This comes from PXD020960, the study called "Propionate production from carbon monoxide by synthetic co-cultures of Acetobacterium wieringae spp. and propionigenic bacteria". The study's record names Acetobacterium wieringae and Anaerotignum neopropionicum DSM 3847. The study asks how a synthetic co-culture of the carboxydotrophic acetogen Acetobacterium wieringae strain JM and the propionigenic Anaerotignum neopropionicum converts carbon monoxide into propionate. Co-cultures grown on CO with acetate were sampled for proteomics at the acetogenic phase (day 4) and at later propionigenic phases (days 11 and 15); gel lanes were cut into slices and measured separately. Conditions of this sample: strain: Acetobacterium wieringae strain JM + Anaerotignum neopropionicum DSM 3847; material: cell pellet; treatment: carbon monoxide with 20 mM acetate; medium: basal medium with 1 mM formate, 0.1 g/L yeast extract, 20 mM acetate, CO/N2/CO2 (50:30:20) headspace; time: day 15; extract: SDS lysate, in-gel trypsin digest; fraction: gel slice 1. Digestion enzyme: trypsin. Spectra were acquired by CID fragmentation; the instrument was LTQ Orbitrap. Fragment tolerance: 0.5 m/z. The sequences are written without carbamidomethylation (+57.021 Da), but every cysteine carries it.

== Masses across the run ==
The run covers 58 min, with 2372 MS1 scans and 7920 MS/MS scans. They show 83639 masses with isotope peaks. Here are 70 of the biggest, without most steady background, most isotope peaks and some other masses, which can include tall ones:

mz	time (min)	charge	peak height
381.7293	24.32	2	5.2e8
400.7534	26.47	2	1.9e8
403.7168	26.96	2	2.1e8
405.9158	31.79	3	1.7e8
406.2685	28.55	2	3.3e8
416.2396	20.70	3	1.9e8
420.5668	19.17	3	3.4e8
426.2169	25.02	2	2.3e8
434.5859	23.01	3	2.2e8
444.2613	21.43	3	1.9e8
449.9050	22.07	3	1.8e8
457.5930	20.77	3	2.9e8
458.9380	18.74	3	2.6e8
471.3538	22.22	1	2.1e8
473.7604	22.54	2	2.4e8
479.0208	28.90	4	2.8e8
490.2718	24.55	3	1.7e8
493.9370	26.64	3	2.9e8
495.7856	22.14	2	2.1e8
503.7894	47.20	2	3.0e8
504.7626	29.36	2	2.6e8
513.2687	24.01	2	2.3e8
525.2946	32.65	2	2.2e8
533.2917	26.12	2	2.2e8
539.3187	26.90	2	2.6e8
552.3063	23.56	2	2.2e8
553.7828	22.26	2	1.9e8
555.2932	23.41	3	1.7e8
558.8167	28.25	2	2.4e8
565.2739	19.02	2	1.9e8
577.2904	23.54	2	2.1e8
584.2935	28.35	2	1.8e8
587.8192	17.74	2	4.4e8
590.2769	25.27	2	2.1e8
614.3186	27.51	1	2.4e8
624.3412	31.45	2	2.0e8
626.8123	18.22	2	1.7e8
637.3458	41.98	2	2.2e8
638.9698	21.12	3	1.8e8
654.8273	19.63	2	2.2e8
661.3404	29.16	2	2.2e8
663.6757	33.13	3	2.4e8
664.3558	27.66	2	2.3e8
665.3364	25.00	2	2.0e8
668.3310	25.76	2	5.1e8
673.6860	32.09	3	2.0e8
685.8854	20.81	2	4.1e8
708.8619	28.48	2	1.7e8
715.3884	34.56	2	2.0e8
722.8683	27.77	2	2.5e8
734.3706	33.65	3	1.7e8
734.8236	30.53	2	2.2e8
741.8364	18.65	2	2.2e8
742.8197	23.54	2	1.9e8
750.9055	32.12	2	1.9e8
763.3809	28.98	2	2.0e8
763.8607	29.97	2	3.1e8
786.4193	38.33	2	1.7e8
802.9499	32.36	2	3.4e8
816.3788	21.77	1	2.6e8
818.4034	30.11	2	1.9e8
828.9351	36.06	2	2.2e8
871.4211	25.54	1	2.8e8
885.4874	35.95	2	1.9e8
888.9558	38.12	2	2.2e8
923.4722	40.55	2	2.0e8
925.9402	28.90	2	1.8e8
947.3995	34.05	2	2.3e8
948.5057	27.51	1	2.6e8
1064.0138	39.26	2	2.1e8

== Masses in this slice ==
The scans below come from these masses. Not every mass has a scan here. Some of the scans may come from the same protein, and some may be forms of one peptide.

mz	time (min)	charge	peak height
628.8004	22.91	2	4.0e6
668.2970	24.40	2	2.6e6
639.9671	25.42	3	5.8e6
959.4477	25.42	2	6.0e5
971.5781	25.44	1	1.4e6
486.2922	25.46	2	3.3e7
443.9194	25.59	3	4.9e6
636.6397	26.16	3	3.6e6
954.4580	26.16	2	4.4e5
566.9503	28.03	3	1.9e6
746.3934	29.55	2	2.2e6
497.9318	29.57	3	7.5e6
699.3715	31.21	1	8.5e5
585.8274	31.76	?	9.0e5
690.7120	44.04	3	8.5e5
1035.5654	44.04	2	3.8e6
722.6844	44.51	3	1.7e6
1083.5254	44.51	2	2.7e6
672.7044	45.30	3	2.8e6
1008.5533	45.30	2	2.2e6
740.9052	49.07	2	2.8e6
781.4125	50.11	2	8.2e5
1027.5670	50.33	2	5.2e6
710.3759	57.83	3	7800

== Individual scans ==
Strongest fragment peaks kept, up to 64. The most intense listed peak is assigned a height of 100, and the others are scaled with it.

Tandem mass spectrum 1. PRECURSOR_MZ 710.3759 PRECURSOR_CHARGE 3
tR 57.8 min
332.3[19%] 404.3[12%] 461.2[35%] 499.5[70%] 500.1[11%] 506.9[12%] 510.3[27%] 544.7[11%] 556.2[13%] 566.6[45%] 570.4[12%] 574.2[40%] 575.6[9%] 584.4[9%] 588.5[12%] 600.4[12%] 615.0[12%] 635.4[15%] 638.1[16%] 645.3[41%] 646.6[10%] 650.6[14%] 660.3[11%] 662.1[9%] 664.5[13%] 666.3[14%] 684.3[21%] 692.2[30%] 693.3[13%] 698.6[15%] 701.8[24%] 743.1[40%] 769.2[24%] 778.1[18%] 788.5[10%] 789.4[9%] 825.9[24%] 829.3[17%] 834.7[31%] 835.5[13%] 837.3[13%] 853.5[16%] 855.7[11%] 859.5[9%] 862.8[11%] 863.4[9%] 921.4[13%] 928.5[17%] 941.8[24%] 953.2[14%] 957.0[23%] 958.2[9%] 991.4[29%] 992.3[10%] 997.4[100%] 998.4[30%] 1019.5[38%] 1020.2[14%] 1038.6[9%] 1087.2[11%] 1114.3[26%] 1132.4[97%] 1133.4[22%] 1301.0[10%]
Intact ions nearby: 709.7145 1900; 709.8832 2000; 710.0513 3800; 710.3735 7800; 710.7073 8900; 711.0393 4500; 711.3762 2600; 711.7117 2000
Marked peaks: y5 (461.2), y11 2+ (499.5), b10 2+ (566.6), y6 (574.2), y7 (645.3), b12 2+ (650.6), b14 2+ (743.1), y9 (829.3), b16 2+ (834.7), y20 2+ or a9 (991.4), y11 (997.4), y11 iso1 (998.4), b9 (1019.5), b10 (1132.4), b10 iso1 (1133.4)
Top hit: M[Oxidation]TPNITDMVIPAIAAIEGGAK - highly likely
Protein: Dihydroorotate dehydrogenase B (NAD(+)), catalytic subunit (preA, A0A136WDB8, Anaerotignum neopropionicum)

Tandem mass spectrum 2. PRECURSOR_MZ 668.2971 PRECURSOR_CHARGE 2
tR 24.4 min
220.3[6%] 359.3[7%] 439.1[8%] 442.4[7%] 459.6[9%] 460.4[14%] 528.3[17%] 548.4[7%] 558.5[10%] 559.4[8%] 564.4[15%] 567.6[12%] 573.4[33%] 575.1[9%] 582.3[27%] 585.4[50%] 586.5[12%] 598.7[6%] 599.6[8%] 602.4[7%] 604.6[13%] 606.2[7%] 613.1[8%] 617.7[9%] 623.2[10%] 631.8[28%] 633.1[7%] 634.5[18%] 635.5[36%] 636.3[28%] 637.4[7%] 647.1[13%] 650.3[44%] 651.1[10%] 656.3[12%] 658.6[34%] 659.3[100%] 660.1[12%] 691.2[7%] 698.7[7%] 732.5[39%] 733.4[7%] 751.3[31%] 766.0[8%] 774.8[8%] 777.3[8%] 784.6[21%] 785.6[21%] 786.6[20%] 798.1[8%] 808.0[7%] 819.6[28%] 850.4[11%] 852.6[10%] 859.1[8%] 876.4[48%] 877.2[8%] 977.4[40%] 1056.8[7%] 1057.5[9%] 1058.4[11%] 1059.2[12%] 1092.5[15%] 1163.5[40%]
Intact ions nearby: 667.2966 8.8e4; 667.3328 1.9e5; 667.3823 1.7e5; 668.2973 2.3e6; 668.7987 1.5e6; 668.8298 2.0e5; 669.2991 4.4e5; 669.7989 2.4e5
Marked peaks: b4 (359.3), y8 2+ (439.1), b5-H2O (442.4), b5 (460.4), y4 (528.3), y11 2+ (582.3), y5 (585.4), y5 iso1 (586.5), precursor-H2O 2+ (659.3), y6 (732.5), b8 (751.3), y7 (819.6), y8 (876.4), y8 iso1 (877.2), y9 (977.4), y10 (1092.5), y11 (1163.5)
Top hit: TAADTGSFGSM[Oxidation]FK - almost certain
Protein: AAA family ATPase (FXB42_03320, A0A5D0WV11, Acetobacterium wieringae)

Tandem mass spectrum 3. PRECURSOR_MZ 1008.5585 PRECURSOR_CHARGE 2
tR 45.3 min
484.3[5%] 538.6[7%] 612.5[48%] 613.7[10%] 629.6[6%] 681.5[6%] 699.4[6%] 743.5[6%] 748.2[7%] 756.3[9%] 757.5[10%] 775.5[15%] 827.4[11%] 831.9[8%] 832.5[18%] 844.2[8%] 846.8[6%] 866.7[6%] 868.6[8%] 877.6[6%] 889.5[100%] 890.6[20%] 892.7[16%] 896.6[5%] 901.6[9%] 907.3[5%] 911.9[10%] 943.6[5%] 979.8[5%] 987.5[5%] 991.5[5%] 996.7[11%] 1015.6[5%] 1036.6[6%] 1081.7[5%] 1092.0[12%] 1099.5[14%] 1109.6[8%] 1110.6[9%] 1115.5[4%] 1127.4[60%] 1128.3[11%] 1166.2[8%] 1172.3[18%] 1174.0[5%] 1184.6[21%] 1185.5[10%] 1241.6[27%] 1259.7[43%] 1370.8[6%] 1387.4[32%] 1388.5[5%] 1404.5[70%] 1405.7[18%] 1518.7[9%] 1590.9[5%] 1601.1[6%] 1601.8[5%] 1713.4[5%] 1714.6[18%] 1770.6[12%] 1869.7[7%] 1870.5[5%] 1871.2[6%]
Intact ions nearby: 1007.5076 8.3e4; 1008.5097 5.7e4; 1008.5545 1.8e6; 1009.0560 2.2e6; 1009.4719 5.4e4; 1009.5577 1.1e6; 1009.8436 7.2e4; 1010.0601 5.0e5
Marked peaks: y6 (612.5), y6 iso1 (613.7), b7 or y7-H2O (757.5), y7 (775.5), b8-NH3 (827.4), y8 (832.5), b8 (844.2), y9 (889.5), y9 iso1 (890.6), b9 (901.6), a11 (1099.5), b11-H2O (1109.6), b11-NH3 (1110.6), y11 (1115.5), b11 (1127.4), b11 iso1 (1128.3), b12 (1184.6), b12 iso1 (1185.5), b13 (1241.6), y13 (1259.7), y14-NH3 (1370.8), y14 (1387.4), y14 iso1 (1388.5), b14 (1404.5), y15 (1518.7), b19 (1869.7)
Top hit: GIQQAMQSGILGGYPVLGVK - almost certain
Protein: Elongation factor G (fusA_2, A0A136WDM1, Anaerotignum neopropionicum)

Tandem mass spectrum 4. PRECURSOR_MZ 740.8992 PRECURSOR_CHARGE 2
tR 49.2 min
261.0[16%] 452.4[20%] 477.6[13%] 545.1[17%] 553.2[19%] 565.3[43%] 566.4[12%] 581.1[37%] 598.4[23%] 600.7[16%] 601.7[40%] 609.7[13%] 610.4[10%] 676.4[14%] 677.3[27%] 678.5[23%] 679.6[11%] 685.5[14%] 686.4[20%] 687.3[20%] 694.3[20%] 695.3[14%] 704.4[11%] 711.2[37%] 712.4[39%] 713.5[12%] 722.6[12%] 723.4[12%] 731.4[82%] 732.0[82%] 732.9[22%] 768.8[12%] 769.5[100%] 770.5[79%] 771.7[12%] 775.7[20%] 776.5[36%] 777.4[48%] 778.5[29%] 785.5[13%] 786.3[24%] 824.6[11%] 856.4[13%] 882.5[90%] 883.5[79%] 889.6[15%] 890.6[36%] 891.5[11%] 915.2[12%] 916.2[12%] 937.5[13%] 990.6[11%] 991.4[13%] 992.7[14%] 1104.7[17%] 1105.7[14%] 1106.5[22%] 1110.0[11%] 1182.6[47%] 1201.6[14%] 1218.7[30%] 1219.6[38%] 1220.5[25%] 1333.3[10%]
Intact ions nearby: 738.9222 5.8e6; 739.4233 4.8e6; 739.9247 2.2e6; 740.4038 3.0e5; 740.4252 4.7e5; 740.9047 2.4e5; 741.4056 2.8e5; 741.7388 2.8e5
Marked peaks: y4 (565.3), y4 iso1 (566.4), b6 (598.4), y5 (712.4), y5 iso1 (713.5), precursor-H2O 2+ (731.4), y6 (769.5), y7 (882.5)
Top hit: IGAENIIGFLNYR isolated at M+1 - about even
Protein: AAA family ATPase (FXB42_03320, A0A5D0WV11, Acetobacterium wieringae), if the peptide is right

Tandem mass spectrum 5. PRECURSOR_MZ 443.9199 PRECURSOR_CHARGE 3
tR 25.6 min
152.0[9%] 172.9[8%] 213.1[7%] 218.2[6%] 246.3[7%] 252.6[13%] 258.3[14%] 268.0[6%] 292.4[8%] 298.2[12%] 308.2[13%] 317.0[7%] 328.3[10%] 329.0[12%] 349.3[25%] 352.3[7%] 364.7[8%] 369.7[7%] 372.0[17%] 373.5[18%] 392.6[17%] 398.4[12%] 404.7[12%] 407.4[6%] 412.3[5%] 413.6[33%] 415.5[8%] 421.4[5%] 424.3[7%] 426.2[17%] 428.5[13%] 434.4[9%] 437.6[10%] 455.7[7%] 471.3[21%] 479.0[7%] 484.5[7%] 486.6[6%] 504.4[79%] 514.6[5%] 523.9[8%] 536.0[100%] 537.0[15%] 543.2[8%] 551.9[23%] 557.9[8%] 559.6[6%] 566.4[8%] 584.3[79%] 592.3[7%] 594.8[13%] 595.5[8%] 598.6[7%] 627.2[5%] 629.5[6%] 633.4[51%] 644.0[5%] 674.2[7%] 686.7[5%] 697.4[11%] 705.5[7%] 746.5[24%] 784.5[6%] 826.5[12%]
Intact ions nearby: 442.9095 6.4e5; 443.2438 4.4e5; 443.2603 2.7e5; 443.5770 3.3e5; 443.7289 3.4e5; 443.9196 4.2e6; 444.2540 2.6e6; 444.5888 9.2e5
Marked peaks: y4 2+ (252.6), b7 2+ (349.3), y3 (407.4), b8 2+ (413.6), b5 (471.3), y4 (504.4), b6-H2O (566.4), b6 (584.3), y5 (633.4), b7 (697.4), y6 (746.5), b8 (826.5)
Top hit: KGDAVLLEPIM[Oxidation]K - almost certain
Protein: Elongation factor G (fusA_2, A0A136WDM1, Anaerotignum neopropionicum)

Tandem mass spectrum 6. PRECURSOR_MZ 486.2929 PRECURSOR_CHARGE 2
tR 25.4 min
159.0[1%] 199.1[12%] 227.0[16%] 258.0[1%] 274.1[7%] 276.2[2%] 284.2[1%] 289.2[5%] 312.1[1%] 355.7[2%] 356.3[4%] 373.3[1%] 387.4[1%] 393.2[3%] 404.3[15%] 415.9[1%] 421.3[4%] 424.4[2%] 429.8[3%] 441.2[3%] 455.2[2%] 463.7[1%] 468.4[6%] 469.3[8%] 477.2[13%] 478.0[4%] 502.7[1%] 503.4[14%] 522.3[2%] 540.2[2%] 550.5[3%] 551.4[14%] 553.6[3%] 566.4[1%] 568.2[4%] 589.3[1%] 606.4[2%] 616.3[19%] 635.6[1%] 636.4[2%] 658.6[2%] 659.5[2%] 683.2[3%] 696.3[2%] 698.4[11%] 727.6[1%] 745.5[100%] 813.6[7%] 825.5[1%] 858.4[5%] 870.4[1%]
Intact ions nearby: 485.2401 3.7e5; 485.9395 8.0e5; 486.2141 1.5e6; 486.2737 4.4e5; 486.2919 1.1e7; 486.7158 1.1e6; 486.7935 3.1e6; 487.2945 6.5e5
Marked peaks: a2 (199.1), b2 (227.0), b3 (356.3), y3 (404.3), y7 2+ (429.8), a4 (441.2), b4 (469.3), precursor-H2O 2+ (477.2), y4 (503.4), b5-H2O (550.5), b5 (568.2), y5 (616.3), b6 (696.3), y6 (745.5), y7 (858.4)
Top hit: ILEIVQEK - almost certain
Protein: AAA family ATPase (FXB42_03320, A0A5D0WV11, Acetobacterium wieringae)

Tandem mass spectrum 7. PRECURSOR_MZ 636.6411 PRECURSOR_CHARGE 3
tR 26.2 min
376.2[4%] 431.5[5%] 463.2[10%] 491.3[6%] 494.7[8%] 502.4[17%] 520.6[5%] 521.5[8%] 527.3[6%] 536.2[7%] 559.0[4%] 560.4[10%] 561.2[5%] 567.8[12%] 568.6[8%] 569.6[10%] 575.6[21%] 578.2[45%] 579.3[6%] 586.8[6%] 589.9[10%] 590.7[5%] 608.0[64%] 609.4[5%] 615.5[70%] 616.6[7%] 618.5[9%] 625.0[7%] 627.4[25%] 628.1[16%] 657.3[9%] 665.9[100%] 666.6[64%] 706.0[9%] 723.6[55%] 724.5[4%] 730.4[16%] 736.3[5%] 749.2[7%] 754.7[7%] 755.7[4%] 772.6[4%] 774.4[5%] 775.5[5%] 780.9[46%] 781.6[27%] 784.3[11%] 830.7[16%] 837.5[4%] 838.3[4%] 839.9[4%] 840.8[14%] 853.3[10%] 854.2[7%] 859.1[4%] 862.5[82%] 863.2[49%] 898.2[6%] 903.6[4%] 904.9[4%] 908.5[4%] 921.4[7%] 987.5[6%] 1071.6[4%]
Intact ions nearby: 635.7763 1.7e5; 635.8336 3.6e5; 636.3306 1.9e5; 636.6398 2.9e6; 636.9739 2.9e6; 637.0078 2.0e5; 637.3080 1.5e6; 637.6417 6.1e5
Marked peaks: b4 (463.2), y5 (502.4), y10 2+ (567.8), y15 3+ (575.6), b5 (578.2), b5 iso1 (579.3), b10 2+ (589.9), y16 3+ (608.0), y6 (615.5), y6 iso1 (616.6), b6-H2O (657.3), y12 2+ (665.9), y13 2+ (723.6), y7 (730.4), b7 (774.4), y14 2+ (780.9), b15 2+ or y15-H2O 2+ (853.3), y15 2+ (862.5), b8 (921.4), y9 (987.5)
Top hit: SPYDDPVM[Oxidation]KEDIANLGK - almost certain
Protein: AAA family ATPase (FXB42_03320, A0A5D0WV11, Acetobacterium wieringae)

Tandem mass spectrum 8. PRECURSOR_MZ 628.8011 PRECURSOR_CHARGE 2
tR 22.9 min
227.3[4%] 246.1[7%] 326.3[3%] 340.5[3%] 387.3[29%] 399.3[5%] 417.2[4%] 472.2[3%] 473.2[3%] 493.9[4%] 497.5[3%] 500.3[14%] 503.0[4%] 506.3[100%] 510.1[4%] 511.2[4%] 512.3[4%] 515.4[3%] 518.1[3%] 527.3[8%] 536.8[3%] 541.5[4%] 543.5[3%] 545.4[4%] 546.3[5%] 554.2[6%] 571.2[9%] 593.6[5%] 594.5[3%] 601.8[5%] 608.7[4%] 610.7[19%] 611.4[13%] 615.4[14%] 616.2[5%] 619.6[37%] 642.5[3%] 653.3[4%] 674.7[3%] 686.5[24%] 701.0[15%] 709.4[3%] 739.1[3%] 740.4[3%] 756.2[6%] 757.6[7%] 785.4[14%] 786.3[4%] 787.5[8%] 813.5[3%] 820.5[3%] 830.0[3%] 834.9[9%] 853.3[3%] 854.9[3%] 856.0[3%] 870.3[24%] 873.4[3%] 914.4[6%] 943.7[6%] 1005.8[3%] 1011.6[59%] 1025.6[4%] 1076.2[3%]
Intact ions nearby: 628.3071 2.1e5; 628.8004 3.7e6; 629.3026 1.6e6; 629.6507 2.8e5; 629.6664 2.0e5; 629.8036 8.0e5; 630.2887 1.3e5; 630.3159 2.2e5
Marked peaks: b2 (246.1), y3 (387.3), b4 (472.2), y4 (500.3), y9 2+ (506.3), b5 (571.2), y5 (615.4), y5 iso1 (616.2), precursor-H2O 2+ (619.6), y6 (686.5), b7-NH3 (740.4), y7 (785.4), y7 iso1 (786.3), b8-NH3 (853.3), b8 (870.3), y8 (914.4), y9 (1011.6)
Top hit: MNPEVADIPDR - almost certain
Protein: AAA family ATPase (FXB42_03320, A0A5D0WV11, Acetobacterium wieringae)

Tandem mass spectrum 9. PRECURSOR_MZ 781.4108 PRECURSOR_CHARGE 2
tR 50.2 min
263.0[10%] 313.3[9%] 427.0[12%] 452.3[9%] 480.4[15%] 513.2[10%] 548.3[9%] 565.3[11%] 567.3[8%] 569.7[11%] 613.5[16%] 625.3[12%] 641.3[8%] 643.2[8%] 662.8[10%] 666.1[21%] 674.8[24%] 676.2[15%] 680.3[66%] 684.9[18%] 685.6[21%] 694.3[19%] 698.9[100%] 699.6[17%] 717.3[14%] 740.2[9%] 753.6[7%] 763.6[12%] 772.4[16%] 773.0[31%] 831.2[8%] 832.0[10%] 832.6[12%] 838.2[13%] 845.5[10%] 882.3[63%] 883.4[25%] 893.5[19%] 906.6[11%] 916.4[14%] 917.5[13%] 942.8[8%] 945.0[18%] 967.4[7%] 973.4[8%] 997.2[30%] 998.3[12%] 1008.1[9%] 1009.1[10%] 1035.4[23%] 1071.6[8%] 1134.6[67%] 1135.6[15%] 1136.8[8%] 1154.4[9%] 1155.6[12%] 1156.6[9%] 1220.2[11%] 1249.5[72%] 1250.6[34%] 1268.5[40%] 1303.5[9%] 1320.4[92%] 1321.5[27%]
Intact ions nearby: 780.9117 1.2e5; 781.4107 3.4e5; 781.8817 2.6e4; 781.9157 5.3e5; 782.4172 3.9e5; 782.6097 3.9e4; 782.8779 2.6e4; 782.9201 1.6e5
Marked peaks: b4 (452.3), b5-NH3 (548.3), b5 (565.3), b6 (680.3), b12 2+ (698.9), precursor-H2O 2+ (772.4), y7 (882.3), y7 iso1 (883.4), y8 (997.2), y8 iso1 (998.3), b9 (1035.4), b10 (1134.6), b10 iso1 (1135.6), b11 (1249.5), b11 iso1 (1250.6), y11 (1320.4), y11 iso1 (1321.5)
Top hit: LKPILDPEEVDFF - almost certain
Protein: CobQ/CobB/MinD/ParA nucleotide binding domain protein (CLNEO_17820, A0A136WE28, Anaerotignum neopropionicum)

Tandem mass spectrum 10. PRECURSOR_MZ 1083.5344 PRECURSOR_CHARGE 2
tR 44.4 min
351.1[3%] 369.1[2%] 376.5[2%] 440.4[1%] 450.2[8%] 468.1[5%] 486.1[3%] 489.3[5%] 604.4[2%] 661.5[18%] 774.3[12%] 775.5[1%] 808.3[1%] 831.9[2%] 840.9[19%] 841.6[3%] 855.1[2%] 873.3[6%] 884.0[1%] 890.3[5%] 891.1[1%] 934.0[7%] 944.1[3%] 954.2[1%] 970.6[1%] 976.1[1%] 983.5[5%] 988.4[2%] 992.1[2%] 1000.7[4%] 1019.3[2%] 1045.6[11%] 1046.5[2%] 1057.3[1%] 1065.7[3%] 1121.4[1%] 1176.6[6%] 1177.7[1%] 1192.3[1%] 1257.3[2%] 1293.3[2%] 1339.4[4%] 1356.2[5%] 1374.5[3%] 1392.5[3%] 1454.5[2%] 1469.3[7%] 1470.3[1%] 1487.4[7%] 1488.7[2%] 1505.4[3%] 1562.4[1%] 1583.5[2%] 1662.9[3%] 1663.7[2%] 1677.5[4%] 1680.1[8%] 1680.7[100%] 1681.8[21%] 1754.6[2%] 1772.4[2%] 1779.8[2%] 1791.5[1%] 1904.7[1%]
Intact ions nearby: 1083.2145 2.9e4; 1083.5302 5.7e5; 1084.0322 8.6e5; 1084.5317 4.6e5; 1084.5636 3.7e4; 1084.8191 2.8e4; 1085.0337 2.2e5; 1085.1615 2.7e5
Marked peaks: b5-H2O (468.1), b5 (486.1), y4 (489.3), y5 (604.4), y6 or y12-H2O 2+ (661.5), y7 (774.3), y15 2+ (840.9), y8 (873.3), y16 2+ (890.3), y17 2+ (934.0), y18 2+ (983.5), y9 (988.4), y10 (1045.6), y10 iso1 (1046.5), y11 (1176.6), y11 iso1 (1177.7), y12 (1339.4), b13-H2O (1374.5), b13 (1392.5), y13 (1454.5), b16 (1677.5), y15 (1680.7), y15 iso1 (1681.8), y16 (1779.8)
Top hit: VTVSVPEDYMGDVIGDINSR - highly likely
Protein: Elongation factor G (fusA_2, A0A136WDM1, Anaerotignum neopropionicum)

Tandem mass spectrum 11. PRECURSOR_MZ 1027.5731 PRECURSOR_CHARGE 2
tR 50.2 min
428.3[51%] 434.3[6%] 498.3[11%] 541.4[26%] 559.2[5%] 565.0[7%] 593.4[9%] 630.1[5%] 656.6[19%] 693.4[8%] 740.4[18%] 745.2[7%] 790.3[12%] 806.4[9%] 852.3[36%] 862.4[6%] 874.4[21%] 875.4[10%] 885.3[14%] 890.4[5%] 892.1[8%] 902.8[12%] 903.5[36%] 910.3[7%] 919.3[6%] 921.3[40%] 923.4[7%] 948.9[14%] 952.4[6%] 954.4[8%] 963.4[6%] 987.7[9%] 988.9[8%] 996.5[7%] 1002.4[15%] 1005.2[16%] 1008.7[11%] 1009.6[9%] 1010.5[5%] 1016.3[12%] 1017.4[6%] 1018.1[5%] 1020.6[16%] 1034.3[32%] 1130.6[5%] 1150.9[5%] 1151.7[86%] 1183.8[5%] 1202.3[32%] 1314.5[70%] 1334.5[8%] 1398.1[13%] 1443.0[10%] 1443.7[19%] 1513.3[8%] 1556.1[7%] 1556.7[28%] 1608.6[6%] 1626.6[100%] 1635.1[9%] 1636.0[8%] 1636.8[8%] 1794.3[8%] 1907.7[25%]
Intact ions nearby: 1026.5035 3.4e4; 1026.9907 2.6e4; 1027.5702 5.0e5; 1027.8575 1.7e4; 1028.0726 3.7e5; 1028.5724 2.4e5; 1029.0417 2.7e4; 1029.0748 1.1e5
Marked peaks: y4 (428.3), b5 (498.3), y5 (541.4), b6-H2O (593.4), y6 (656.6), b7 (740.4), y8 (852.3), b8-H2O (885.3), b8 (903.5), y9 (923.4), y10-H2O (1002.4), b9-H2O (1016.3), b9-H2O iso1 (1017.4), y10 (1020.6), b9 (1034.3), y11 (1151.7), b11 (1202.3), y12 (1314.5), y13 (1443.7), y14 (1556.7), b15 (1626.6)
Top hit: LLDGVIEYMPAPVDIPAIK - almost certain
Protein: Elongation factor G (fusA_2, A0A136WDM1, Anaerotignum neopropionicum)

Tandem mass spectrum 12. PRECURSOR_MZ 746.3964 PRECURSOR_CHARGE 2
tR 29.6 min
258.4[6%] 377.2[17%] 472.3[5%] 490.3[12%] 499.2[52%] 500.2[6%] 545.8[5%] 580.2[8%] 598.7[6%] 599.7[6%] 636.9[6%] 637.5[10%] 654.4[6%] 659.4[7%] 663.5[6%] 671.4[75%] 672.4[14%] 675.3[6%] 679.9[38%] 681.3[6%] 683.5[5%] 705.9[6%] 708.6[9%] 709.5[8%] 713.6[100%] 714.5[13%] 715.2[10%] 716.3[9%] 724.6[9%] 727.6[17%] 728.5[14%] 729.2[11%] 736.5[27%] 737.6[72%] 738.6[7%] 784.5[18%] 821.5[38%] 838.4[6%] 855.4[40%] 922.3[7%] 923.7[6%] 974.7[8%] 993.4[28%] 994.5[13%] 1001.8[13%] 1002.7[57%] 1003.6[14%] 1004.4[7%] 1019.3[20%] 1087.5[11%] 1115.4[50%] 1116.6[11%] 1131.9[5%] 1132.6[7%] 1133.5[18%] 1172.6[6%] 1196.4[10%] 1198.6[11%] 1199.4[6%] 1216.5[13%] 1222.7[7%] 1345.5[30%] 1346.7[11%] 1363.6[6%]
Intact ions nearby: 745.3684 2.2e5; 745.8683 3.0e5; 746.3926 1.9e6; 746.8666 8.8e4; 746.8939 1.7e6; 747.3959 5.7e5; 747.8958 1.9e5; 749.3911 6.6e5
Marked peaks: y3 (377.2), y4-H2O (472.3), y4 (490.3), b4 (499.2), b4 iso1 (500.2), y10-H2O 2+ (545.8), y5 (637.5), b6-NH3 (654.4), b6 (671.4), b6 iso1 (672.4), y6 (708.6), precursor-H2O 2+ (737.6), b7 (784.5), y7 (821.5), b8-NH3 (838.4), b8 (855.4), y9 (993.4), y9 iso1 (994.5), b9 (1002.7), b9 iso1 (1003.6), a10 (1087.5), b10 (1115.4), b10 iso1 (1116.6), b11-H2O (1198.6), b11-H2O iso1 (1199.4), b11 (1216.5), y11 (1222.7), b12 (1345.5), b12 iso1 (1346.7)
Top hit: IRNDGDIAFLTEK - almost certain
Protein: AAA family ATPase (FXB42_03320, A0A5D0WV11, Acetobacterium wieringae)

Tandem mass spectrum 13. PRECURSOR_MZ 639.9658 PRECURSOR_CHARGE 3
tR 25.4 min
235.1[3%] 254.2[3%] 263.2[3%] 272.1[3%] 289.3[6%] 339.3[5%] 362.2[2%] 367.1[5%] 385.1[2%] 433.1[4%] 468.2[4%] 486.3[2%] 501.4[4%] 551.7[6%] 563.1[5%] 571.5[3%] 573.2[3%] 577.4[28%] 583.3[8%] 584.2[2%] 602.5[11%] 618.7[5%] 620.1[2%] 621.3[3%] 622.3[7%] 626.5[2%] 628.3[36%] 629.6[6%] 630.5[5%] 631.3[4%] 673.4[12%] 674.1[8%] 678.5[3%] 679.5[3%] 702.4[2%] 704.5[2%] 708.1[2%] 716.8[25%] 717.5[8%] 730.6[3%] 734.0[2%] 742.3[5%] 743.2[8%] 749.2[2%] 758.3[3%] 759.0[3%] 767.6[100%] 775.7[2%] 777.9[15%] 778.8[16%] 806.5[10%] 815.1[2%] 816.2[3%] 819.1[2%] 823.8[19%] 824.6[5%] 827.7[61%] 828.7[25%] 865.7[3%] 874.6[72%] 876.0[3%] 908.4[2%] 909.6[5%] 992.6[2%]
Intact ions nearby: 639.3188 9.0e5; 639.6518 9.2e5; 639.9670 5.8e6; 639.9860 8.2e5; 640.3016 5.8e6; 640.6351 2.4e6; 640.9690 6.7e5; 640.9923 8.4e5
Marked peaks: b3-H2O (254.2), y2 (289.3), b5 (486.3), y8 2+ (551.7), b6 (573.2), y15-H2O 3+ (577.4), y15 3+ (583.3), y9 2+ (602.5), y11 2+ (673.4), y12 2+ (716.8), y13 2+ (767.6), b15-H2O 2+ (806.5), y14 2+ (823.8), y15 2+ (874.6)
Top hit: GITITSAATTCHWNDNR - almost certain
Protein: Elongation factor G (fusA_2, A0A136WDM1, Anaerotignum neopropionicum)

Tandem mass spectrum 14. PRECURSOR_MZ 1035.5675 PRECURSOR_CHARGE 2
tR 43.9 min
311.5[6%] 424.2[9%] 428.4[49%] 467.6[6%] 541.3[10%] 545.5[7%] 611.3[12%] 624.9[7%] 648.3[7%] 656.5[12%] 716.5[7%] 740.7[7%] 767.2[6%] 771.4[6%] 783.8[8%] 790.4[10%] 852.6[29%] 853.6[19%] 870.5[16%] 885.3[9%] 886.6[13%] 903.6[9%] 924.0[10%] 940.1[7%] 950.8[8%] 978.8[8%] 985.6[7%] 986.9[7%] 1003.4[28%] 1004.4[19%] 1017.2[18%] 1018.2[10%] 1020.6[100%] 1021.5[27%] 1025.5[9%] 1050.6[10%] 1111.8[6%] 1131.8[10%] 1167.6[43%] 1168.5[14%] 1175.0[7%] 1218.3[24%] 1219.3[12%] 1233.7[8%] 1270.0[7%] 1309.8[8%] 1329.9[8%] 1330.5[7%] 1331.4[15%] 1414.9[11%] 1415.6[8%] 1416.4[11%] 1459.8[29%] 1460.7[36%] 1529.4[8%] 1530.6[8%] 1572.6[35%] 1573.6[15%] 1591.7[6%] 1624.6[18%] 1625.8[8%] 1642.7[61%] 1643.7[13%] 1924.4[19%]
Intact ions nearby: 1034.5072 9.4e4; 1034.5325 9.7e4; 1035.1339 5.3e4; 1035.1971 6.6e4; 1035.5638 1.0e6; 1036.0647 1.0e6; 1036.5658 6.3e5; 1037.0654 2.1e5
Relative to scan 11, the neutral mass is about 15.99 Da heavier. Shared peaks include that scan's b8, y4, y5, y6, y8 and y10. Moved by the same mass: scan 11's b9 to 1050.6, b15 to 1642.7, y11 to 1167.6, y12 to 1330.5, y13 to 1459.8.
Marked peaks: y4 (428.4), y5 (541.3), b6 (611.3), y6 (656.5), y8 (852.6), y8 iso1 (853.6), b8-H2O (885.3), b8 (903.6), y10 (1020.6), y10 iso1 (1021.5), b9 (1050.6), y11 (1167.6), y11 iso1 (1168.5), y12 (1330.5), b13 (1414.9), y13 (1459.8), y14 (1572.6), y14 iso1 (1573.6), b15 (1642.7), b15 iso1 (1643.7)
Top hit: LLDGVIEYM[Oxidation]PAPVDIPAIK - almost certain
Protein: Elongation factor G (fusA_2, A0A136WDM1, Anaerotignum neopropionicum)

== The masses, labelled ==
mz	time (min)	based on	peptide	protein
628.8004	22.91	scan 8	MNPEVADIPDR	AAA family ATPase (A0A5D0WV11)
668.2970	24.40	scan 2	TAADTGSFGSM[Oxidation]FK	AAA family ATPase (A0A5D0WV11)
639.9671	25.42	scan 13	GITITSAATTCHWNDNR	Elongation factor G (A0A136WDM1)
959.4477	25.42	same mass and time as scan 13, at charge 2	GITITSAATTCHWNDNR	Elongation factor G (A0A136WDM1)
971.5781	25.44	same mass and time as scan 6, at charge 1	ILEIVQEK	AAA family ATPase (A0A5D0WV11)
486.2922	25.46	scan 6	ILEIVQEK	AAA family ATPase (A0A5D0WV11)
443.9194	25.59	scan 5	KGDAVLLEPIM[Oxidation]K	Elongation factor G (A0A136WDM1)
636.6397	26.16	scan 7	SPYDDPVM[Oxidation]KEDIANLGK	AAA family ATPase (A0A5D0WV11)
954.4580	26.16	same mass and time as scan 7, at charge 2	SPYDDPVM[Oxidation]KEDIANLGK	AAA family ATPase (A0A5D0WV11)
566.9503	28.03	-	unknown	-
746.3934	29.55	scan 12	IRNDGDIAFLTEK	AAA family ATPase (A0A5D0WV11)
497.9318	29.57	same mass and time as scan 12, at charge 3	IRNDGDIAFLTEK	AAA family ATPase (A0A5D0WV11)
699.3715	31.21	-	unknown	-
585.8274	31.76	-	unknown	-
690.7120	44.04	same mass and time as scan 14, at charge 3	LLDGVIEYM[Oxidation]PAPVDIPAIK	Elongation factor G (A0A136WDM1)
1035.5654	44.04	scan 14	LLDGVIEYM[Oxidation]PAPVDIPAIK	Elongation factor G (A0A136WDM1)
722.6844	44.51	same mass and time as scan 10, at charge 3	VTVSVPEDYMGDVIGDINSR	Elongation factor G (A0A136WDM1)
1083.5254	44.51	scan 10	VTVSVPEDYMGDVIGDINSR	Elongation factor G (A0A136WDM1)
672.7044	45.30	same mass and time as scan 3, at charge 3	GIQQAMQSGILGGYPVLGVK	Elongation factor G (A0A136WDM1)
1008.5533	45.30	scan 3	GIQQAMQSGILGGYPVLGVK	Elongation factor G (A0A136WDM1)
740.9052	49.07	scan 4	IGAENIIGFLNYR isolated at M+1 (only a guess)	AAA family ATPase (A0A5D0WV11), if the peptide is right
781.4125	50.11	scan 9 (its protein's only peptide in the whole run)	LKPILDPEEVDFF	CobQ/CobB/MinD/ParA nucleotide binding domain protein (A0A136WE28) (rests on one peptide)
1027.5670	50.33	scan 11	LLDGVIEYMPAPVDIPAIK	Elongation factor G (A0A136WDM1)
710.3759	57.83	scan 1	M[Oxidation]TPNITDMVIPAIAAIEGGAK	preA

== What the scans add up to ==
- Scans 2, 6, 7, 8 and 12: 5 peptides of AAA family ATPase (FXB42_03320, A0A5D0WV11, Acetobacterium wieringae). These scans cover residues 70-93, 197-209, 234-250 and 252-259 of its 261 residues. Scan 4 may belong here too.
- Scans 3, 5, 10, 11, 13 and 14: 5 peptides of Elongation factor G (fusA_2, A0A136WDM1, Anaerotignum neopropionicum). These scans cover residues 61-77, 271-289, 546-565 and 597-628 of its 694 residues.